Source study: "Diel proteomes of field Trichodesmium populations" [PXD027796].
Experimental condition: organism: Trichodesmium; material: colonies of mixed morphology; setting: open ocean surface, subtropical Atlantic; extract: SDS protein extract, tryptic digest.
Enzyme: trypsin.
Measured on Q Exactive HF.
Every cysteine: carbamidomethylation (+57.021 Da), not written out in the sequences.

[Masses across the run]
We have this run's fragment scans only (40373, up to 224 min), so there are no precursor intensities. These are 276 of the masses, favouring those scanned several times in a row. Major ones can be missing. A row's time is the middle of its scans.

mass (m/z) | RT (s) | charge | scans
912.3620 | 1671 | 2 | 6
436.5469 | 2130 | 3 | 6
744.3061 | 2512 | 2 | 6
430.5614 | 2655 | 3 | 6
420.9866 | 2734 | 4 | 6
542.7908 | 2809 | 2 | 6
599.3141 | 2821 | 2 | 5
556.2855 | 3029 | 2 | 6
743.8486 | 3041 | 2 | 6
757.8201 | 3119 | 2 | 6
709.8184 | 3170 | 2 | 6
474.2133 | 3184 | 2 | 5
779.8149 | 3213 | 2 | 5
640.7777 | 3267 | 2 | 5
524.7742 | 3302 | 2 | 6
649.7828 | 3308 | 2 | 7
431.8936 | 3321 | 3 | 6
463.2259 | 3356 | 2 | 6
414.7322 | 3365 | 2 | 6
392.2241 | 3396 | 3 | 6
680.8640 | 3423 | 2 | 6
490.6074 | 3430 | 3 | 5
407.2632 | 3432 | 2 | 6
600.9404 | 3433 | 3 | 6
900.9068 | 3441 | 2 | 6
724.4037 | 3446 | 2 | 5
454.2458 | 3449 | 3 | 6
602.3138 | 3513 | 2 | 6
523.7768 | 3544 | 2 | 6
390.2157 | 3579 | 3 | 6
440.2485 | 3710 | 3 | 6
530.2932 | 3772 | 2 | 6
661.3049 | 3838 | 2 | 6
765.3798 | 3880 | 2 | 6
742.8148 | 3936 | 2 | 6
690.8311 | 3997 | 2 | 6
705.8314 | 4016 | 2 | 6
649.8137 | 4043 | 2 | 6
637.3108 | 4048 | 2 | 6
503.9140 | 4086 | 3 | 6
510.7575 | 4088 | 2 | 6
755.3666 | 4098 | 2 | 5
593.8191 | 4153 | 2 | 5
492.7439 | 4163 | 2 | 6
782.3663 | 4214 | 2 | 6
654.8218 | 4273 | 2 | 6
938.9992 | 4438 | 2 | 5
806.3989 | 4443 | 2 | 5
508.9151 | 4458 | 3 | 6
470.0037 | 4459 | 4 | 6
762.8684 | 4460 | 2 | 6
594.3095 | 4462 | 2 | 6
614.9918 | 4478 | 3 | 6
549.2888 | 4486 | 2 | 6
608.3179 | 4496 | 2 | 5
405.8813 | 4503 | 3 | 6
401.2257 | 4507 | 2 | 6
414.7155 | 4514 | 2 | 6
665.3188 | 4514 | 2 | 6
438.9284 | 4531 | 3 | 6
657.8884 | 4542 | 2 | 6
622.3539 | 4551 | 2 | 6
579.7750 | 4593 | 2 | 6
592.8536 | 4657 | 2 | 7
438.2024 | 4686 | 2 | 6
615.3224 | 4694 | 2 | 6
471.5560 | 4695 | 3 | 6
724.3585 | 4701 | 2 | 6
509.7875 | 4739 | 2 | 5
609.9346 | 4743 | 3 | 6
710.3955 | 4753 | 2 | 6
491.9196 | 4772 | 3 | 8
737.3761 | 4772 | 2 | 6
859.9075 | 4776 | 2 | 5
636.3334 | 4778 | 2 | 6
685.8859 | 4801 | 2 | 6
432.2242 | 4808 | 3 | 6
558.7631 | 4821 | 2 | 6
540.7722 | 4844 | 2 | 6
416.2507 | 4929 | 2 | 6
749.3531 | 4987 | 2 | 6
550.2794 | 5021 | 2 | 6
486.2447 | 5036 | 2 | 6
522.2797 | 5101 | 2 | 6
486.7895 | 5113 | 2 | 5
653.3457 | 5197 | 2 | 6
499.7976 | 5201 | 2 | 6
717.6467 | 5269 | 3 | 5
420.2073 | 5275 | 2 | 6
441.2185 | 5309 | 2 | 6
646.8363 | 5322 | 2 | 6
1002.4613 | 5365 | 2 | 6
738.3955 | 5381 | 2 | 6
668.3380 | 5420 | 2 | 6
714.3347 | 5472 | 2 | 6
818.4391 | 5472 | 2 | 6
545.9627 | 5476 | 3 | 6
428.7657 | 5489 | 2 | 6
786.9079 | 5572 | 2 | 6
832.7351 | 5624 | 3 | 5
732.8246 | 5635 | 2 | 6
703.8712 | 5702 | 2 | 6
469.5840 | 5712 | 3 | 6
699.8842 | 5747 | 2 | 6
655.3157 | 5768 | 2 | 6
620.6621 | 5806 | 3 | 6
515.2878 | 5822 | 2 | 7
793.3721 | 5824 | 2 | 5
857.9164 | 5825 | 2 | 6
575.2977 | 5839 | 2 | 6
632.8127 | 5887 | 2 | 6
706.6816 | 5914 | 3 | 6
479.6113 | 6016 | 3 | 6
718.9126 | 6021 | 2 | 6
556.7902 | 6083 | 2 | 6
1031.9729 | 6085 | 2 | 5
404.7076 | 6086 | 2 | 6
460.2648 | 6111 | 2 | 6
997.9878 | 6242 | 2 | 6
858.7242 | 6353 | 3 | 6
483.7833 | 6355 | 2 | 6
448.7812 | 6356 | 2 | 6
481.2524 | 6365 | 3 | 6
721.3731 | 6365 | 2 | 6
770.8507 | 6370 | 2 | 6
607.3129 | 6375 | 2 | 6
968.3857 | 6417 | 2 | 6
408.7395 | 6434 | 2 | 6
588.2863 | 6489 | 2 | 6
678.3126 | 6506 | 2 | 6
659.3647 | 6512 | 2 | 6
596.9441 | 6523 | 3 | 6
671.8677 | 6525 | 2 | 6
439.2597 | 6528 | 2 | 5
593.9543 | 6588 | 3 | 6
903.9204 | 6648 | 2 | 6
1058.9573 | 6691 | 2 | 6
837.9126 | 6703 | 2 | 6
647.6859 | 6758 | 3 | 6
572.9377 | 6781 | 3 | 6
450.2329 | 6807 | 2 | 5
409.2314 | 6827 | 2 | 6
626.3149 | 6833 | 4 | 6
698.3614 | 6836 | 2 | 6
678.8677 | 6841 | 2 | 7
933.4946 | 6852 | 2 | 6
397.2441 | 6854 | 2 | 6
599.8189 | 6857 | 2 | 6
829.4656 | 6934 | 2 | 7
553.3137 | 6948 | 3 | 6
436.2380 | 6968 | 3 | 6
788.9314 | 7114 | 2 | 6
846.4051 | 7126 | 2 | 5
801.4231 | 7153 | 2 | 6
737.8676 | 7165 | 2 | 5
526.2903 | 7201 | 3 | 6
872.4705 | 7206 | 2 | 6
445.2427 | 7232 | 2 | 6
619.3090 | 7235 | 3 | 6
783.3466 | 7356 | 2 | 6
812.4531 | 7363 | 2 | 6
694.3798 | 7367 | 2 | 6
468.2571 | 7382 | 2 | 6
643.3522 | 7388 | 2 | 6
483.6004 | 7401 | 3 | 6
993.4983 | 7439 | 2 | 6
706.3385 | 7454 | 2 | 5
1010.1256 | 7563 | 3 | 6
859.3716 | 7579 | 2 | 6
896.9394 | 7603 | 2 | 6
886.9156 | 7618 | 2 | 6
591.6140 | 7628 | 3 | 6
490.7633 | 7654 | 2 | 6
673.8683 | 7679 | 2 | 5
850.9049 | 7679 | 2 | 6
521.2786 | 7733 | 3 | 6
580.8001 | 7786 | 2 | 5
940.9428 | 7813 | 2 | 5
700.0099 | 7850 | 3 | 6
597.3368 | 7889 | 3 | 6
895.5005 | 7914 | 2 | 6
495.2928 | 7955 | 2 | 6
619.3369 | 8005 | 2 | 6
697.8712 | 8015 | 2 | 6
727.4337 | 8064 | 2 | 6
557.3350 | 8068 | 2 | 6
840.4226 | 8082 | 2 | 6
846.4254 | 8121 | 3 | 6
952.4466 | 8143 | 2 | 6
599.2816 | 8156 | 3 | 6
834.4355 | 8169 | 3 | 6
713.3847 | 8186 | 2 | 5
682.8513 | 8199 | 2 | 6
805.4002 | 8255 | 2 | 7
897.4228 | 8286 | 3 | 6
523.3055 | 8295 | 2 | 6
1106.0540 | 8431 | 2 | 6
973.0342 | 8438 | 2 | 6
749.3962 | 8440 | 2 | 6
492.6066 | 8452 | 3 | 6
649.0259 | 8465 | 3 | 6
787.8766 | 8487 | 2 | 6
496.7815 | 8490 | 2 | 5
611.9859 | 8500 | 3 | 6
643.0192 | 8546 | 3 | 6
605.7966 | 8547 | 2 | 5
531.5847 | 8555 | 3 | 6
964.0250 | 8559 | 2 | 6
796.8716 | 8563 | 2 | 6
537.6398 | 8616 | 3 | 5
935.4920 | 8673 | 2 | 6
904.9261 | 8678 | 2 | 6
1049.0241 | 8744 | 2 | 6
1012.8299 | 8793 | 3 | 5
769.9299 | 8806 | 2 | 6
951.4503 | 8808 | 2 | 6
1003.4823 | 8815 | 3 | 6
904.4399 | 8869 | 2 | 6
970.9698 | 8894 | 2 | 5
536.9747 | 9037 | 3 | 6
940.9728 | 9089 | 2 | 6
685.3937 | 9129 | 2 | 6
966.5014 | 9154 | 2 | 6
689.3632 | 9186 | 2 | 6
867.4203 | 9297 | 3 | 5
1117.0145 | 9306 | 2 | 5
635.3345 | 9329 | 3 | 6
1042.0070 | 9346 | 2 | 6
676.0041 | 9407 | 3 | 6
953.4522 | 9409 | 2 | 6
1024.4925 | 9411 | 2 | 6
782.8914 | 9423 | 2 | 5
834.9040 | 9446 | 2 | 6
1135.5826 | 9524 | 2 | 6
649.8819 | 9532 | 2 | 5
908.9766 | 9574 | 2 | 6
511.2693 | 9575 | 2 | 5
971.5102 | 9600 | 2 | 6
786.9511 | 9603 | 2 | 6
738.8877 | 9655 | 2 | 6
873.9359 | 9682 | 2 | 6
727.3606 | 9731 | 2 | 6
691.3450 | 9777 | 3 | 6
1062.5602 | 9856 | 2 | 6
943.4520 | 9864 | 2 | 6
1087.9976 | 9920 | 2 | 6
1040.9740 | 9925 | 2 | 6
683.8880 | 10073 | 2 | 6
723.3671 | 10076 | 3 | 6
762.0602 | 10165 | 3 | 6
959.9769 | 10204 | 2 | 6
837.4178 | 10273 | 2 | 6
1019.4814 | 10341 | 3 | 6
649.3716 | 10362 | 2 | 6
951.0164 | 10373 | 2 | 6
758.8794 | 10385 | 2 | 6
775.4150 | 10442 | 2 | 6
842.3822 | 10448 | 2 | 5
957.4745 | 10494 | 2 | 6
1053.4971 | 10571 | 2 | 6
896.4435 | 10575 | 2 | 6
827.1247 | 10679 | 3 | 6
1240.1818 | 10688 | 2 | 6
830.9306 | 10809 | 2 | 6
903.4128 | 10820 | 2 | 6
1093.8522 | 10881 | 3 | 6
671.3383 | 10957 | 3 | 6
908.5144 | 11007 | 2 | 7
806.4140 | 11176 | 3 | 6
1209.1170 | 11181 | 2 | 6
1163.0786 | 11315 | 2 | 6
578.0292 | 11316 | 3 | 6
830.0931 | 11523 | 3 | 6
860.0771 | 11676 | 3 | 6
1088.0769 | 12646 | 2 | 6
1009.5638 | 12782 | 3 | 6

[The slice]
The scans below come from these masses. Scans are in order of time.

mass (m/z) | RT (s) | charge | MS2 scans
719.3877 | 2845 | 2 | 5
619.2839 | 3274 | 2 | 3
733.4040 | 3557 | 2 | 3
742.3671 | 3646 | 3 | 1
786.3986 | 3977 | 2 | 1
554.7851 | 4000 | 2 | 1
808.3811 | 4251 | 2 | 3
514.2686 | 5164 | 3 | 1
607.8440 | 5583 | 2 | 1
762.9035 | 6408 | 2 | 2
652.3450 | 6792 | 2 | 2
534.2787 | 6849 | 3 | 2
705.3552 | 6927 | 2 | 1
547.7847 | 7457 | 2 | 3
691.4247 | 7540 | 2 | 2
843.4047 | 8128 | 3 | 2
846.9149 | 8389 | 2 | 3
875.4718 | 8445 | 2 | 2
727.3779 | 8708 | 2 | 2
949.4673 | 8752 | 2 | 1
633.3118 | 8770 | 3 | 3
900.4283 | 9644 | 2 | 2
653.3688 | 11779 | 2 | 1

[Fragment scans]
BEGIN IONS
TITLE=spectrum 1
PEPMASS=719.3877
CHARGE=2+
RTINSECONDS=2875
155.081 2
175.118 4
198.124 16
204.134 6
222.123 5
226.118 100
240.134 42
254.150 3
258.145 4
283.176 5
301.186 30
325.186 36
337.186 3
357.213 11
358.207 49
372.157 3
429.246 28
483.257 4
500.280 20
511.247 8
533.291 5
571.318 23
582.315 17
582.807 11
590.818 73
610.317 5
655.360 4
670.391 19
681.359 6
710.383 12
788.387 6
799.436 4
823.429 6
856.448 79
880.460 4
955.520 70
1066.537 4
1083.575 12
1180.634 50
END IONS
Fragment matches: 155.081 [int(GP)]; 198.124 [int(PQ-CO)]; 204.134 [y2]; 226.118 [int(PQ)]; 240.134 [b2-H2O]; 258.145 [b2]; 283.176 [y3-H2O]; 301.186 [y3]; 325.186 [int(PQV)]; 337.186 [b3-H2O]; 358.207 [y4]; 429.246 [y5]; 483.257 [b4]; 500.280 [y6]; 511.247 [int(PQVGE)]; 533.291 [y12-H2O++]; 571.318 [y7]; 582.315 [b5]; 590.818 [y13++]; 610.317 [int(PQVGEV)]; 670.391 [y8]; 710.383 [prec-H2O++]; 799.436 [y9]; 856.448 [y10]; 955.520 [y11]; 1066.537 [y12-NH3]; 1083.575 [y12]; 1180.634 [y13]
ID: EKPQVGEVAAAGPGK (confidence 99%)

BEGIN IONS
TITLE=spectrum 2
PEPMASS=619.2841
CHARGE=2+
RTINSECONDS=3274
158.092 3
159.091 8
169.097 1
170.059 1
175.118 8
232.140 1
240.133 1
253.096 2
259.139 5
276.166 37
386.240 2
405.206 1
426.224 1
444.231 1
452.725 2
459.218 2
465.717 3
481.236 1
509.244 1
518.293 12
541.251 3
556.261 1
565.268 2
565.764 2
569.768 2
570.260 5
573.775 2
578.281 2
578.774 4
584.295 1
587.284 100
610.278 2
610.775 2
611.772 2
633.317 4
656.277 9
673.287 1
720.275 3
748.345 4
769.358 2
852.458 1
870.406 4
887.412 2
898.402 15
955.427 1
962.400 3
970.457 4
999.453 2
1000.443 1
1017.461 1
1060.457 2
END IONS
Fragment matches: 158.092 [y1-NH3]; 159.091 [immonium W]; 175.118 [y1]; 259.139 [y2-NH3]; 276.166 [y2]; 405.206 [y3]; 426.224 [b3-CH4SO]; 452.725 [y7++]; 518.293 [y4]; 541.251 [b4-CH4SO]; 587.284 [prec-CH4SO++]; 610.278 [prec-H2O++]; 610.775 [prec-NH3++]; 633.317 [y5]; 656.277 [b5-CH4SO]; 720.275 [b5]; 748.345 [y6]; 769.358 [b6-CH4SO]; 887.412 [y7-NH3]; 898.402 [b7-CH4SO]; 962.400 [b7]; 999.453 [b8-CH4SO]
ID: WM(+15.99)RDDLETR (confidence 70%)

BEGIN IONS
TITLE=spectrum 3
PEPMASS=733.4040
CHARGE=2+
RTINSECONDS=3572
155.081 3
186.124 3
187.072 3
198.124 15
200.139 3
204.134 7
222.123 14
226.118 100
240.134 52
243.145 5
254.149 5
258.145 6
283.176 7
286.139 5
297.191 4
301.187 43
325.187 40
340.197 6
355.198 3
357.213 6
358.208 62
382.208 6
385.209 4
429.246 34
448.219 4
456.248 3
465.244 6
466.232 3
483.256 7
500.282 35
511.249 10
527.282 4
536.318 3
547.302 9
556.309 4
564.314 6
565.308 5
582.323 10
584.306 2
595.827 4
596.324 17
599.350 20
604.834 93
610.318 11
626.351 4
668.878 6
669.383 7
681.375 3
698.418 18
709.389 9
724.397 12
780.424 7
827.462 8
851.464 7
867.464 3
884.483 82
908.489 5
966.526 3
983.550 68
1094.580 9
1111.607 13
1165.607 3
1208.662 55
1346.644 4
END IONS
Fragment matches: 155.081 [int(GP)]; 198.124 [int(PQ-CO)]; 200.139 [y2-H2O]; 226.118 [int(PQ)]; 240.134 [b2-H2O]; 258.145 [b2]; 297.191 [y3-H2O]; 325.187 [int(PQV)]; 355.198 [b3]; 382.208 [int(PQVG)]; 385.209 [int(E(+14.02)VAA)]; 465.244 [b4-H2O]; 466.232 [b4-NH3]; 483.256 [b4]; 547.302 [y12-H2O++]; 556.309 [y12++]; 564.314 [b5-H2O]; 582.323 [b5]; 595.827 [y13-H2O++]; 596.324 [y13-NH3++]; 604.834 [y13++]; 668.878 [y14++]; 669.383 [y14++ iso1]; 724.397 [prec-H2O++]; 827.462 [y9]; 867.464 [y10-NH3]; 884.483 [y10]; 966.526 [y11-NH3]; 983.550 [y11]; 1094.580 [b11]; 1111.607 [y12]; 1208.662 [y13]
ID: EKPQVGE(+14.02)VAAAGPGK(+14.02) (confidence 30%)

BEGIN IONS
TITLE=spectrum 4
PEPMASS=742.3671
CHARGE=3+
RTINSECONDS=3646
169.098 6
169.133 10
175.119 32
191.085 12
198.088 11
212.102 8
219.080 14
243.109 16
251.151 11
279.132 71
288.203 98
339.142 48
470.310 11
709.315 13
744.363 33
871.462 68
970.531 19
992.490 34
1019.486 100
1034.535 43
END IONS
Fragment matches: nothing assigned
ID: no peptide assigned

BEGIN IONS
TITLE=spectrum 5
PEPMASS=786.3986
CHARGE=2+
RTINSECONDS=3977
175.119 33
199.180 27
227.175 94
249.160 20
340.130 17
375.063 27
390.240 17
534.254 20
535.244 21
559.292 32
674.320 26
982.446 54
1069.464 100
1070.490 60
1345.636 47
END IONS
Fragment matches: 175.119 [y1]; 199.180 [a2]; 227.175 [b2]; 390.240 [b3]; 534.254 [b10-NH3++]; 535.244 [y10++]; 559.292 [y5]; 674.320 [y6]; 982.446 [y9]; 1069.464 [y10]; 1345.636 [y12]
ID: ILYISGNHDANAQR (confidence 99%)

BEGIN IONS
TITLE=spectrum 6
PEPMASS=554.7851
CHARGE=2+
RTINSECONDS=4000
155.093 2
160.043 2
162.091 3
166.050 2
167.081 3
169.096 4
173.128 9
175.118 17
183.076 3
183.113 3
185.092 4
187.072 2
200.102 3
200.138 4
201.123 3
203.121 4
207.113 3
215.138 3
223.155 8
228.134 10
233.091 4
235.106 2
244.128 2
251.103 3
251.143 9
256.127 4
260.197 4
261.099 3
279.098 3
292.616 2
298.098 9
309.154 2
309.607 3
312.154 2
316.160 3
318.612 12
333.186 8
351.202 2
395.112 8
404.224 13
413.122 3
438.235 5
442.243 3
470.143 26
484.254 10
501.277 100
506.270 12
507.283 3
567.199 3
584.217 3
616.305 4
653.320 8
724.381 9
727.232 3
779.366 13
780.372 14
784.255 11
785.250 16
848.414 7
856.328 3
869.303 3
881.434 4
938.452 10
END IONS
Fragment matches: nothing assigned
ID: unidentified

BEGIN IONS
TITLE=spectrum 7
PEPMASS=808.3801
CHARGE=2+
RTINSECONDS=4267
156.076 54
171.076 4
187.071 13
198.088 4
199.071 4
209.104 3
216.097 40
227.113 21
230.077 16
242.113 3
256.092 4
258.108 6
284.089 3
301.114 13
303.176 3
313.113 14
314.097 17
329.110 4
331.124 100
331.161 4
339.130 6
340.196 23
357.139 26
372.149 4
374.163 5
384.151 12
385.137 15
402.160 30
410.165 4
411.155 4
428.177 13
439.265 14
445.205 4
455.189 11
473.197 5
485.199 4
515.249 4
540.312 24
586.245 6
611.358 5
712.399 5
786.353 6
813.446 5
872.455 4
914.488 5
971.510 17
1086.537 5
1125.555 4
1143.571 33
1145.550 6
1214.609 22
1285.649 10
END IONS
Fragment matches: 156.076 [y1]; 187.071 [int(DA)]; 198.088 [b2-H2O]; 199.071 [b2-NH3]; 209.104 [y2-H2O]; 216.097 [b2]; 227.113 [y2]; 230.077 [int(ND)]; 258.108 [int(DAA)]; 301.114 [int(NDA)]; 313.113 [b3-H2O]; 314.097 [b3-NH3]; 331.124 [b3]; 340.196 [y3]; 372.149 [int(NDAA)]; 374.163 [a4]; 384.151 [b4-H2O]; 385.137 [b4-NH3]; 402.160 [b4]; 439.265 [y4]; 445.205 [a5]; 455.189 [b5-H2O]; 473.197 [b5]; 540.312 [y5]; 611.358 [y6]; 712.399 [y7]; 813.446 [y8]; 914.488 [y9]; 971.510 [y10]; 1086.537 [y11]; 1125.555 [y12-H2O]; 1143.571 [y12]; 1214.609 [y13]; 1285.649 [y14]
ID: TNDAAGDGTTTATVLAH (confidence 99%)

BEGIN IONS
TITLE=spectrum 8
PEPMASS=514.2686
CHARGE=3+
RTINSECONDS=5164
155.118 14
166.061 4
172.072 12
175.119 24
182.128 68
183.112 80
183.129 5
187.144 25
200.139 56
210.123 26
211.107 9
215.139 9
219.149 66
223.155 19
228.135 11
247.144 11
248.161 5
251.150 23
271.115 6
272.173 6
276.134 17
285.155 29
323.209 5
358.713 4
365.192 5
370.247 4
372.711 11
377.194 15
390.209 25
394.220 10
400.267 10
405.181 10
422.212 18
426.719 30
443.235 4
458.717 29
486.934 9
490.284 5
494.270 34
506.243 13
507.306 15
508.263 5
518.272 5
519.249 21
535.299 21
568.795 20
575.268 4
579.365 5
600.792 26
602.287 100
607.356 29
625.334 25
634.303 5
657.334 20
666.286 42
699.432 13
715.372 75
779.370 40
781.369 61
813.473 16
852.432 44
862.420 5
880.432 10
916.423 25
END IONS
Fragment matches: nothing assigned
ID: no confident match

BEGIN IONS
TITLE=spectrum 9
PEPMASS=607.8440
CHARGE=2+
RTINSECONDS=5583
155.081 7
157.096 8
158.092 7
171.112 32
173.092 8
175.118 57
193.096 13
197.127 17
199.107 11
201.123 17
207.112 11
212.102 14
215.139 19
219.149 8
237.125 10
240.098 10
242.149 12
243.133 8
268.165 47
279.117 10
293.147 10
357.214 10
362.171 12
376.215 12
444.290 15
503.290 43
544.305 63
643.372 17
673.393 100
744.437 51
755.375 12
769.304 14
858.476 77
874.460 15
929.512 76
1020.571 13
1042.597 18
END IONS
Fragment matches: 155.081 [b2-H2O]; 158.092 [y1-NH3]; 171.112 [int(GI)]; 173.092 [b2]; 175.118 [y1]; 197.127 [int(TL-H2O)]; 201.123 [int(IS)]; 215.139 [int(TL)]; 242.149 [int(QI)]; 268.165 [b3-H2O]; 357.214 [b4]; 503.290 [y4]; 673.393 [y6]; 744.437 [y7]; 858.476 [y8]; 929.512 [y9]; 1042.597 [y10]
ID: ATLANAGISQIR (confidence 99%)

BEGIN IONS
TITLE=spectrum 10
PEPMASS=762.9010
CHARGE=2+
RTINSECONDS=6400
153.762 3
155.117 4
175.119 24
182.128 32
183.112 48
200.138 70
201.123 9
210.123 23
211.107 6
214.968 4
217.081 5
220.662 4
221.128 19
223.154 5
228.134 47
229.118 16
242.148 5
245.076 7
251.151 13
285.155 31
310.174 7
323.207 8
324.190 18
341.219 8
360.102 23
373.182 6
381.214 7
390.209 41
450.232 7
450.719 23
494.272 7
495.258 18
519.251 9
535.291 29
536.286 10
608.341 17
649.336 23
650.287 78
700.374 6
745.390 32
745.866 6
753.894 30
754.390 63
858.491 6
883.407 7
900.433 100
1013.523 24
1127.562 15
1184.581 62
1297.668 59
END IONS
Fragment matches: nothing assigned
ID: unidentified

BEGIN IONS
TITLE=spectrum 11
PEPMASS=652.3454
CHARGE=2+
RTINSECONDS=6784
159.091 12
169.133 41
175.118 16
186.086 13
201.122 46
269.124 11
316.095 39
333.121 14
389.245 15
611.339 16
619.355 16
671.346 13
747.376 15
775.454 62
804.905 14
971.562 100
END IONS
Fragment matches: 175.118 [y1]; 186.086 [b2]; 201.122 [int(VT)]; 269.124 [b3-CH4SO]; 316.095 [b3-NH3]; 333.121 [b3]; 389.245 [y3]; 619.355 [y5]; 971.562 [y9]
ID: QGM(+15.99)PVGVMVTLR (confidence 99%)

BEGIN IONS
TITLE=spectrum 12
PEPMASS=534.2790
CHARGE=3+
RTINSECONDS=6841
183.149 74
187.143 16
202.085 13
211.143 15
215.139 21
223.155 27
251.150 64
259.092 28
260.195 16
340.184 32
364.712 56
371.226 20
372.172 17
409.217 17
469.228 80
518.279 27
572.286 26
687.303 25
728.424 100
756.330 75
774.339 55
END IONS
Fragment matches: 183.149 [int(PI-CO)]; 187.143 [int(LT-CO)]; 211.143 [int(PI)]; 215.139 [int(LT)]; 223.155 [a2]; 251.150 [b2]; 259.092 [int(EE)]; 260.195 [y2]; 340.184 [int(PIE)]; 364.712 [y6++]; 371.226 [y3-H2O]; 372.172 [int(IEE)]; 409.217 [b4]; 469.228 [int(PIEE)]; 518.279 [y4]; 572.286 [b5]; 687.303 [b6]; 728.424 [y6]; 756.330 [b7-H2O]; 774.339 [b7]
ID: HLTGYDSVPIEEIK (confidence 99%)

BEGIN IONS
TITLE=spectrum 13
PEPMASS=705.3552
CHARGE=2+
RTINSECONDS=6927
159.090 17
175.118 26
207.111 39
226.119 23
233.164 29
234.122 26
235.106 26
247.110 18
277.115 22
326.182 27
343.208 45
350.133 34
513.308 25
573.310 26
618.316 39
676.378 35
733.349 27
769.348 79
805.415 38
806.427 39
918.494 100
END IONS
Fragment matches: 175.118 [y1]; 207.111 [a2]; 235.106 [b2]; 326.182 [y3-NH3]; 343.208 [y3]; 350.133 [b3]; 513.308 [y5]; 676.378 [y6]; 805.415 [y7]; 918.494 [y8]
ID: AYDAAIEYGIPAR (confidence 99%)

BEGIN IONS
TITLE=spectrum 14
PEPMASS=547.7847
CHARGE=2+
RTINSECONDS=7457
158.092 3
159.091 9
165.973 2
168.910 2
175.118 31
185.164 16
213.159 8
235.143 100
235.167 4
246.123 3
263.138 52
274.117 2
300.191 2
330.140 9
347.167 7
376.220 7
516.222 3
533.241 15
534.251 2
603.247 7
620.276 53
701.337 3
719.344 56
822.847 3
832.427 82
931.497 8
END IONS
Fragment matches: 158.092 [y1-NH3]; 159.091 [immonium W]; 175.118 [y1]; 185.164 [int(VI-CO)]; 213.159 [int(VI)]; 235.143 [a2]; 246.123 [int(SW-CO)]; 263.138 [b2]; 274.117 [int(SW)]; 300.191 [int(IVS)]; 330.140 [y3-NH3]; 347.167 [y3]; 376.220 [b3]; 516.222 [y4-NH3]; 533.241 [y4]; 603.247 [y5-NH3]; 620.276 [y5]; 701.337 [y6-H2O]; 719.344 [y6]; 832.427 [y7]; 931.497 [y8]
ID: YVIVSWGDR (confidence 99%)

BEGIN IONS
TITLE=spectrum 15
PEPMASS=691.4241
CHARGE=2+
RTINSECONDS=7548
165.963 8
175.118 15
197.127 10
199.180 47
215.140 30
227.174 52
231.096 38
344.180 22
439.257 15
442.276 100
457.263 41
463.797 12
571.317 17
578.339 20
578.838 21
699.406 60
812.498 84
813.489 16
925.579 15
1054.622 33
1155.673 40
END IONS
Fragment matches: 175.118 [y1]; 197.127 [int(LT-H2O)]; 199.180 [a2]; 215.140 [int(LT)]; 227.174 [b2]; 231.096 [int(TE)]; 344.180 [int(LTE)]; 439.257 [b4-H2O]; 442.276 [y4]; 457.263 [b4]; 571.317 [y5]; 578.339 [y10++]; 578.838 [y10++ iso1]; 699.406 [y6]; 812.498 [y7]; 925.579 [y8]; 1054.622 [y9]; 1155.673 [y10]
ID: ILTEILKEPGIR (confidence 99%)

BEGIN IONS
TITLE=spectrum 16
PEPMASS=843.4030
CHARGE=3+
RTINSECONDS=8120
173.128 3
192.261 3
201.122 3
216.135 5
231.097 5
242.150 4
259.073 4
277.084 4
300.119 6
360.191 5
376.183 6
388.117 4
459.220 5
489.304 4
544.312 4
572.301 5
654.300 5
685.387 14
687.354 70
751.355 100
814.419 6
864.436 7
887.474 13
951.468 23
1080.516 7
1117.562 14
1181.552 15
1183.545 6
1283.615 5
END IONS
Fragment matches: 173.128 [int(TV-CO)]; 201.122 [int(TV)]; 216.135 [b2]; 231.097 [int(TE)]; 259.073 [int(EM(+15.99)-H2O)]; 277.084 [int(EM(+15.99))]; 376.183 [y6++]; 459.220 [b4]; 544.312 [a5]; 572.301 [b5]; 654.300 [y5]; 685.387 [b6]; 687.354 [y6-CH4SO]; 751.355 [y6]; 814.419 [b7]; 864.436 [y7]; 887.474 [y8-CH4SO]; 951.468 [y8]; 1080.516 [y9]; 1117.562 [y10-CH4SO]; 1181.552 [y10]
ID: SKQDLIEM(+15.99)EGTVTESLPNAM(+15.99)FR (confidence 99%)

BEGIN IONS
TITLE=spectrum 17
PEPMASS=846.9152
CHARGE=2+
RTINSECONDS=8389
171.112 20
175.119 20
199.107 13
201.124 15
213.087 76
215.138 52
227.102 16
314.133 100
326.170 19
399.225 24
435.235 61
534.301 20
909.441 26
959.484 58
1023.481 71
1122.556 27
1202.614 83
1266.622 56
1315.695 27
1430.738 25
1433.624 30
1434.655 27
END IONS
Fragment matches: 171.112 [a2]; 175.119 [y1]; 199.107 [b2]; 213.087 [int(PD)]; 314.133 [b3]; 326.170 [int(PDL)]; 435.235 [y3]; 534.301 [y4]; 909.441 [y7]; 959.484 [y8-CH4SO]; 1023.481 [y8]; 1122.556 [y9]; 1202.614 [y11-CH4SO]; 1266.622 [y11]; 1315.695 [y12-CH4SO]
ID: TPDLGSVNLDM(+15.99)VPYR (confidence 99%)

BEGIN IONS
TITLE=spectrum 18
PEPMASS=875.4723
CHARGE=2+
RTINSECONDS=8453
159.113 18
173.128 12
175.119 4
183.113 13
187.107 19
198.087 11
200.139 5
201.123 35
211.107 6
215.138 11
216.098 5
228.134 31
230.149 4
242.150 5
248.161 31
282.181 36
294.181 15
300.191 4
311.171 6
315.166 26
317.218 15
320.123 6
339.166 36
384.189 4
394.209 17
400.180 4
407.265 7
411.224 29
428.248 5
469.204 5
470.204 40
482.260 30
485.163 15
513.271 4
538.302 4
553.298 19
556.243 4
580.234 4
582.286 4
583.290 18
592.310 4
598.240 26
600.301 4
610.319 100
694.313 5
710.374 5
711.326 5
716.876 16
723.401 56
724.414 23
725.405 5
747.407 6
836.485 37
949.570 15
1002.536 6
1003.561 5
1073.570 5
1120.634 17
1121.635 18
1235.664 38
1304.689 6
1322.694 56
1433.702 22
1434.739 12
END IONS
Fragment matches: 159.113 [int(SV-CO)]; 173.128 [a2]; 183.113 [b2-H2O]; 187.107 [int(SV)]; 198.087 [int(QS-H2O)]; 200.139 [int(VQ-CO)]; 201.123 [b2]; 216.098 [int(QS)]; 228.134 [int(VQ)]; 230.149 [y2-H2O]; 242.150 [int(IGA)]; 248.161 [y2]; 282.181 [b3-H2O]; 300.191 [b3]; 315.166 [int(SVQ)]; 400.180 [int(N(+0.98)GNL)]; 411.224 [y3]; 428.248 [b4]; 482.260 [y4]; 553.298 [y5]; 592.310 [y6-H2O]; 610.319 [y6]; 716.876 [y14-H2O++]; 723.401 [y7]; 836.485 [y8]; 949.570 [y9]; 1120.634 [y11]; 1121.635 [y11 iso1]; 1235.664 [y12]; 1304.689 [y13-H2O]; 1322.694 [y13]
ID: ISVQSN(+0.98)GNLLIGAAYTK (confidence 98%)

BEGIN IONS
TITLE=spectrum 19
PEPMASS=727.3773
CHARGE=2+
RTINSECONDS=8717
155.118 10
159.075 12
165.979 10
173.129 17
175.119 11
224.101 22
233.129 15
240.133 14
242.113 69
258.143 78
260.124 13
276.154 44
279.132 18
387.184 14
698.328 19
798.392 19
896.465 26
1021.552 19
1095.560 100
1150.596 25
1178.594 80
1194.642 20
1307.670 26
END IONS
Fragment matches: 159.075 [b2]; 242.113 [b3-H2O]; 258.143 [y2-H2O]; 260.124 [b3]; 276.154 [y2]; 698.328 [y6]; 896.465 [y8]; 1095.560 [y10]; 1150.596 [a12]; 1178.594 [b12]; 1194.642 [y11]
ID: ASTVAQVVGTLEEK and a sodium ion in place of a proton (+21.982 Da), position not fixed by the fragments (confidence 90%)

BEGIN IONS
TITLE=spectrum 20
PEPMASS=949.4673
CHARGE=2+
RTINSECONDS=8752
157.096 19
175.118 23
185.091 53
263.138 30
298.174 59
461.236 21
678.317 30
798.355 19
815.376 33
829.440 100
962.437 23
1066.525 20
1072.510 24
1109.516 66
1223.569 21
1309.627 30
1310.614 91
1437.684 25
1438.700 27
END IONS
Fragment matches: 157.096 [a2]; 175.118 [y1]; 185.091 [b2]; 298.174 [b3]; 461.236 [b4]; 678.317 [y6]; 798.355 [y7-NH3]; 815.376 [y7]; 962.437 [y8]; 1066.525 [b9-NH3]; 1109.516 [y9]; 1309.627 [y11]; 1437.684 [y12]
ID: SPLYQSLFFHSSSQNR (confidence 90%)

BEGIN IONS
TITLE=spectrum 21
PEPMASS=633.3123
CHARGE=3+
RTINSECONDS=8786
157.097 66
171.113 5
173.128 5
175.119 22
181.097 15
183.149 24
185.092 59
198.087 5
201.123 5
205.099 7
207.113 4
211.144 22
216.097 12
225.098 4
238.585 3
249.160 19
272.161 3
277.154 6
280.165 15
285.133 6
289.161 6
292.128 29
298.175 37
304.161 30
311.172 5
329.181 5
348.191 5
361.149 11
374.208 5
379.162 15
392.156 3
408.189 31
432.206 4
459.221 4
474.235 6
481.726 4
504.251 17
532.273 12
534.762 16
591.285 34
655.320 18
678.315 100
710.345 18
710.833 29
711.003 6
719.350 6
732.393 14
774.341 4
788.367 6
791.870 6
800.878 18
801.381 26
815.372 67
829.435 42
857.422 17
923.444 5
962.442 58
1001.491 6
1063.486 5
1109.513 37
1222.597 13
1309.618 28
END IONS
Same neutral mass as scan 20, at another charge. Shared peaks include that scan's b2, b3, y1, y6, y7, y8, y9 and y11.
Fragment matches: 157.097 [a2]; 173.128 [int(SL-CO)]; 175.119 [y1]; 183.149 [int(PL-CO)]; 185.092 [b2]; 198.087 [int(QS-H2O)]; 201.123 [int(SL)]; 211.144 [int(PL)]; 216.097 [int(QS)]; 225.098 [int(HS)]; 249.160 [int(LY-CO)]; 277.154 [int(LY)]; 280.165 [b3-H2O]; 285.133 [int(FH)]; 289.161 [y2]; 292.128 [int(YQ)]; 298.175 [b3]; 311.172 [int(QSL-H2O)]; 329.181 [int(QSL)]; 348.191 [int(SLF)]; 361.149 [int(YQS-H2O)]; 374.208 [int(PLY)]; 379.162 [int(YQS)]; 408.189 [y7++]; 432.206 [int(FFH)]; 481.726 [y8++]; 504.251 [y4]; 591.285 [y5]; 655.320 [y11++]; 678.315 [y6]; 710.345 [y12-H2O++]; 710.833 [y12-NH3++]; 719.350 [y12++]; 791.870 [y13-H2O++]; 800.878 [y13++]; 801.381 [y13++ iso1]; 815.372 [y7]; 857.422 [y14++]; 962.442 [y8]; 1109.513 [y9]; 1222.597 [y10]; 1309.618 [y11]
ID: SPLYQSLFFHSSSQNR (confidence 99%)

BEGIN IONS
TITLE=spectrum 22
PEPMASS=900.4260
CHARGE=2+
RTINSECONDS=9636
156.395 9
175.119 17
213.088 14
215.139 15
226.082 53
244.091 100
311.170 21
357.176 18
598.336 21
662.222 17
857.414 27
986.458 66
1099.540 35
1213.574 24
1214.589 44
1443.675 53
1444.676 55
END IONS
Fragment matches: 175.119 [y1]; 215.139 [int(IT)]; 226.082 [b2-H2O]; 244.091 [b2]; 357.176 [b3]; 598.336 [y4]; 857.414 [y7]; 986.458 [y8]; 1099.540 [y9]; 1213.574 [y10]; 1443.675 [y12]; 1444.676 [y12 iso1]
ID: ENITENLESGDYFIR (confidence 99%)

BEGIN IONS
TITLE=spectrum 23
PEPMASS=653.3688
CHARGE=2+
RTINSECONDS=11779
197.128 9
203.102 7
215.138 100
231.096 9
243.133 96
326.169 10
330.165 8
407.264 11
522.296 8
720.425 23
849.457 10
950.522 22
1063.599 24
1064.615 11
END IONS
Fragment matches: 203.102 [int(TE-CO)]; 215.138 [a2]; 231.096 [int(TE)]; 243.133 [b2]; 330.165 [int(TEV)]; 407.264 [y3]; 522.296 [y4]; 720.425 [y6]; 849.457 [y7]; 950.522 [y8]; 1063.599 [y9]
ID: LELTEVVDFLK (confidence 99%)

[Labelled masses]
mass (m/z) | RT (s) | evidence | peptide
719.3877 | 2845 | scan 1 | EKPQVGEVAAAGPGK
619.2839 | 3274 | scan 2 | WM(+15.99)RDDLETR (uncertain)
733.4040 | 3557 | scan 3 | EKPQVGE(+14.02)VAAAGPGK(+14.02) (only a guess)
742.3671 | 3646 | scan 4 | no label
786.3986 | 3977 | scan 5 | ILYISGNHDANAQR
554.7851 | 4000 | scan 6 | no label
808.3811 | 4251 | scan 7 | TNDAAGDGTTTATVLAH
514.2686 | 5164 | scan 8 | no label
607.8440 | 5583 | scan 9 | ATLANAGISQIR
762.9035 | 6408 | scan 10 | no label
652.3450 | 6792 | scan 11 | QGM(+15.99)PVGVMVTLR
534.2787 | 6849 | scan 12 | HLTGYDSVPIEEIK
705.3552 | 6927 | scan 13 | AYDAAIEYGIPAR
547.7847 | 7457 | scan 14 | YVIVSWGDR
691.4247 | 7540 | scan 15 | ILTEILKEPGIR
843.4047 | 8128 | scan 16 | SKQDLIEM(+15.99)EGTVTESLPNAM(+15.99)FR
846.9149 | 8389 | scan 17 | TPDLGSVNLDM(+15.99)VPYR
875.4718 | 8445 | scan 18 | ISVQSN(+0.98)GNLLIGAAYTK
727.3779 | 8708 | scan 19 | ASTVAQVVGTLEEK, carrying a sodium ion in place of a proton (+21.982 Da) at an undetermined site
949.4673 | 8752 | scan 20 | SPLYQSLFFHSSSQNR
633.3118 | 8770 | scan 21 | SPLYQSLFFHSSSQNR
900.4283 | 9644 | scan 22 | ENITENLESGDYFIR
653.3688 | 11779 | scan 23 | LELTEVVDFLK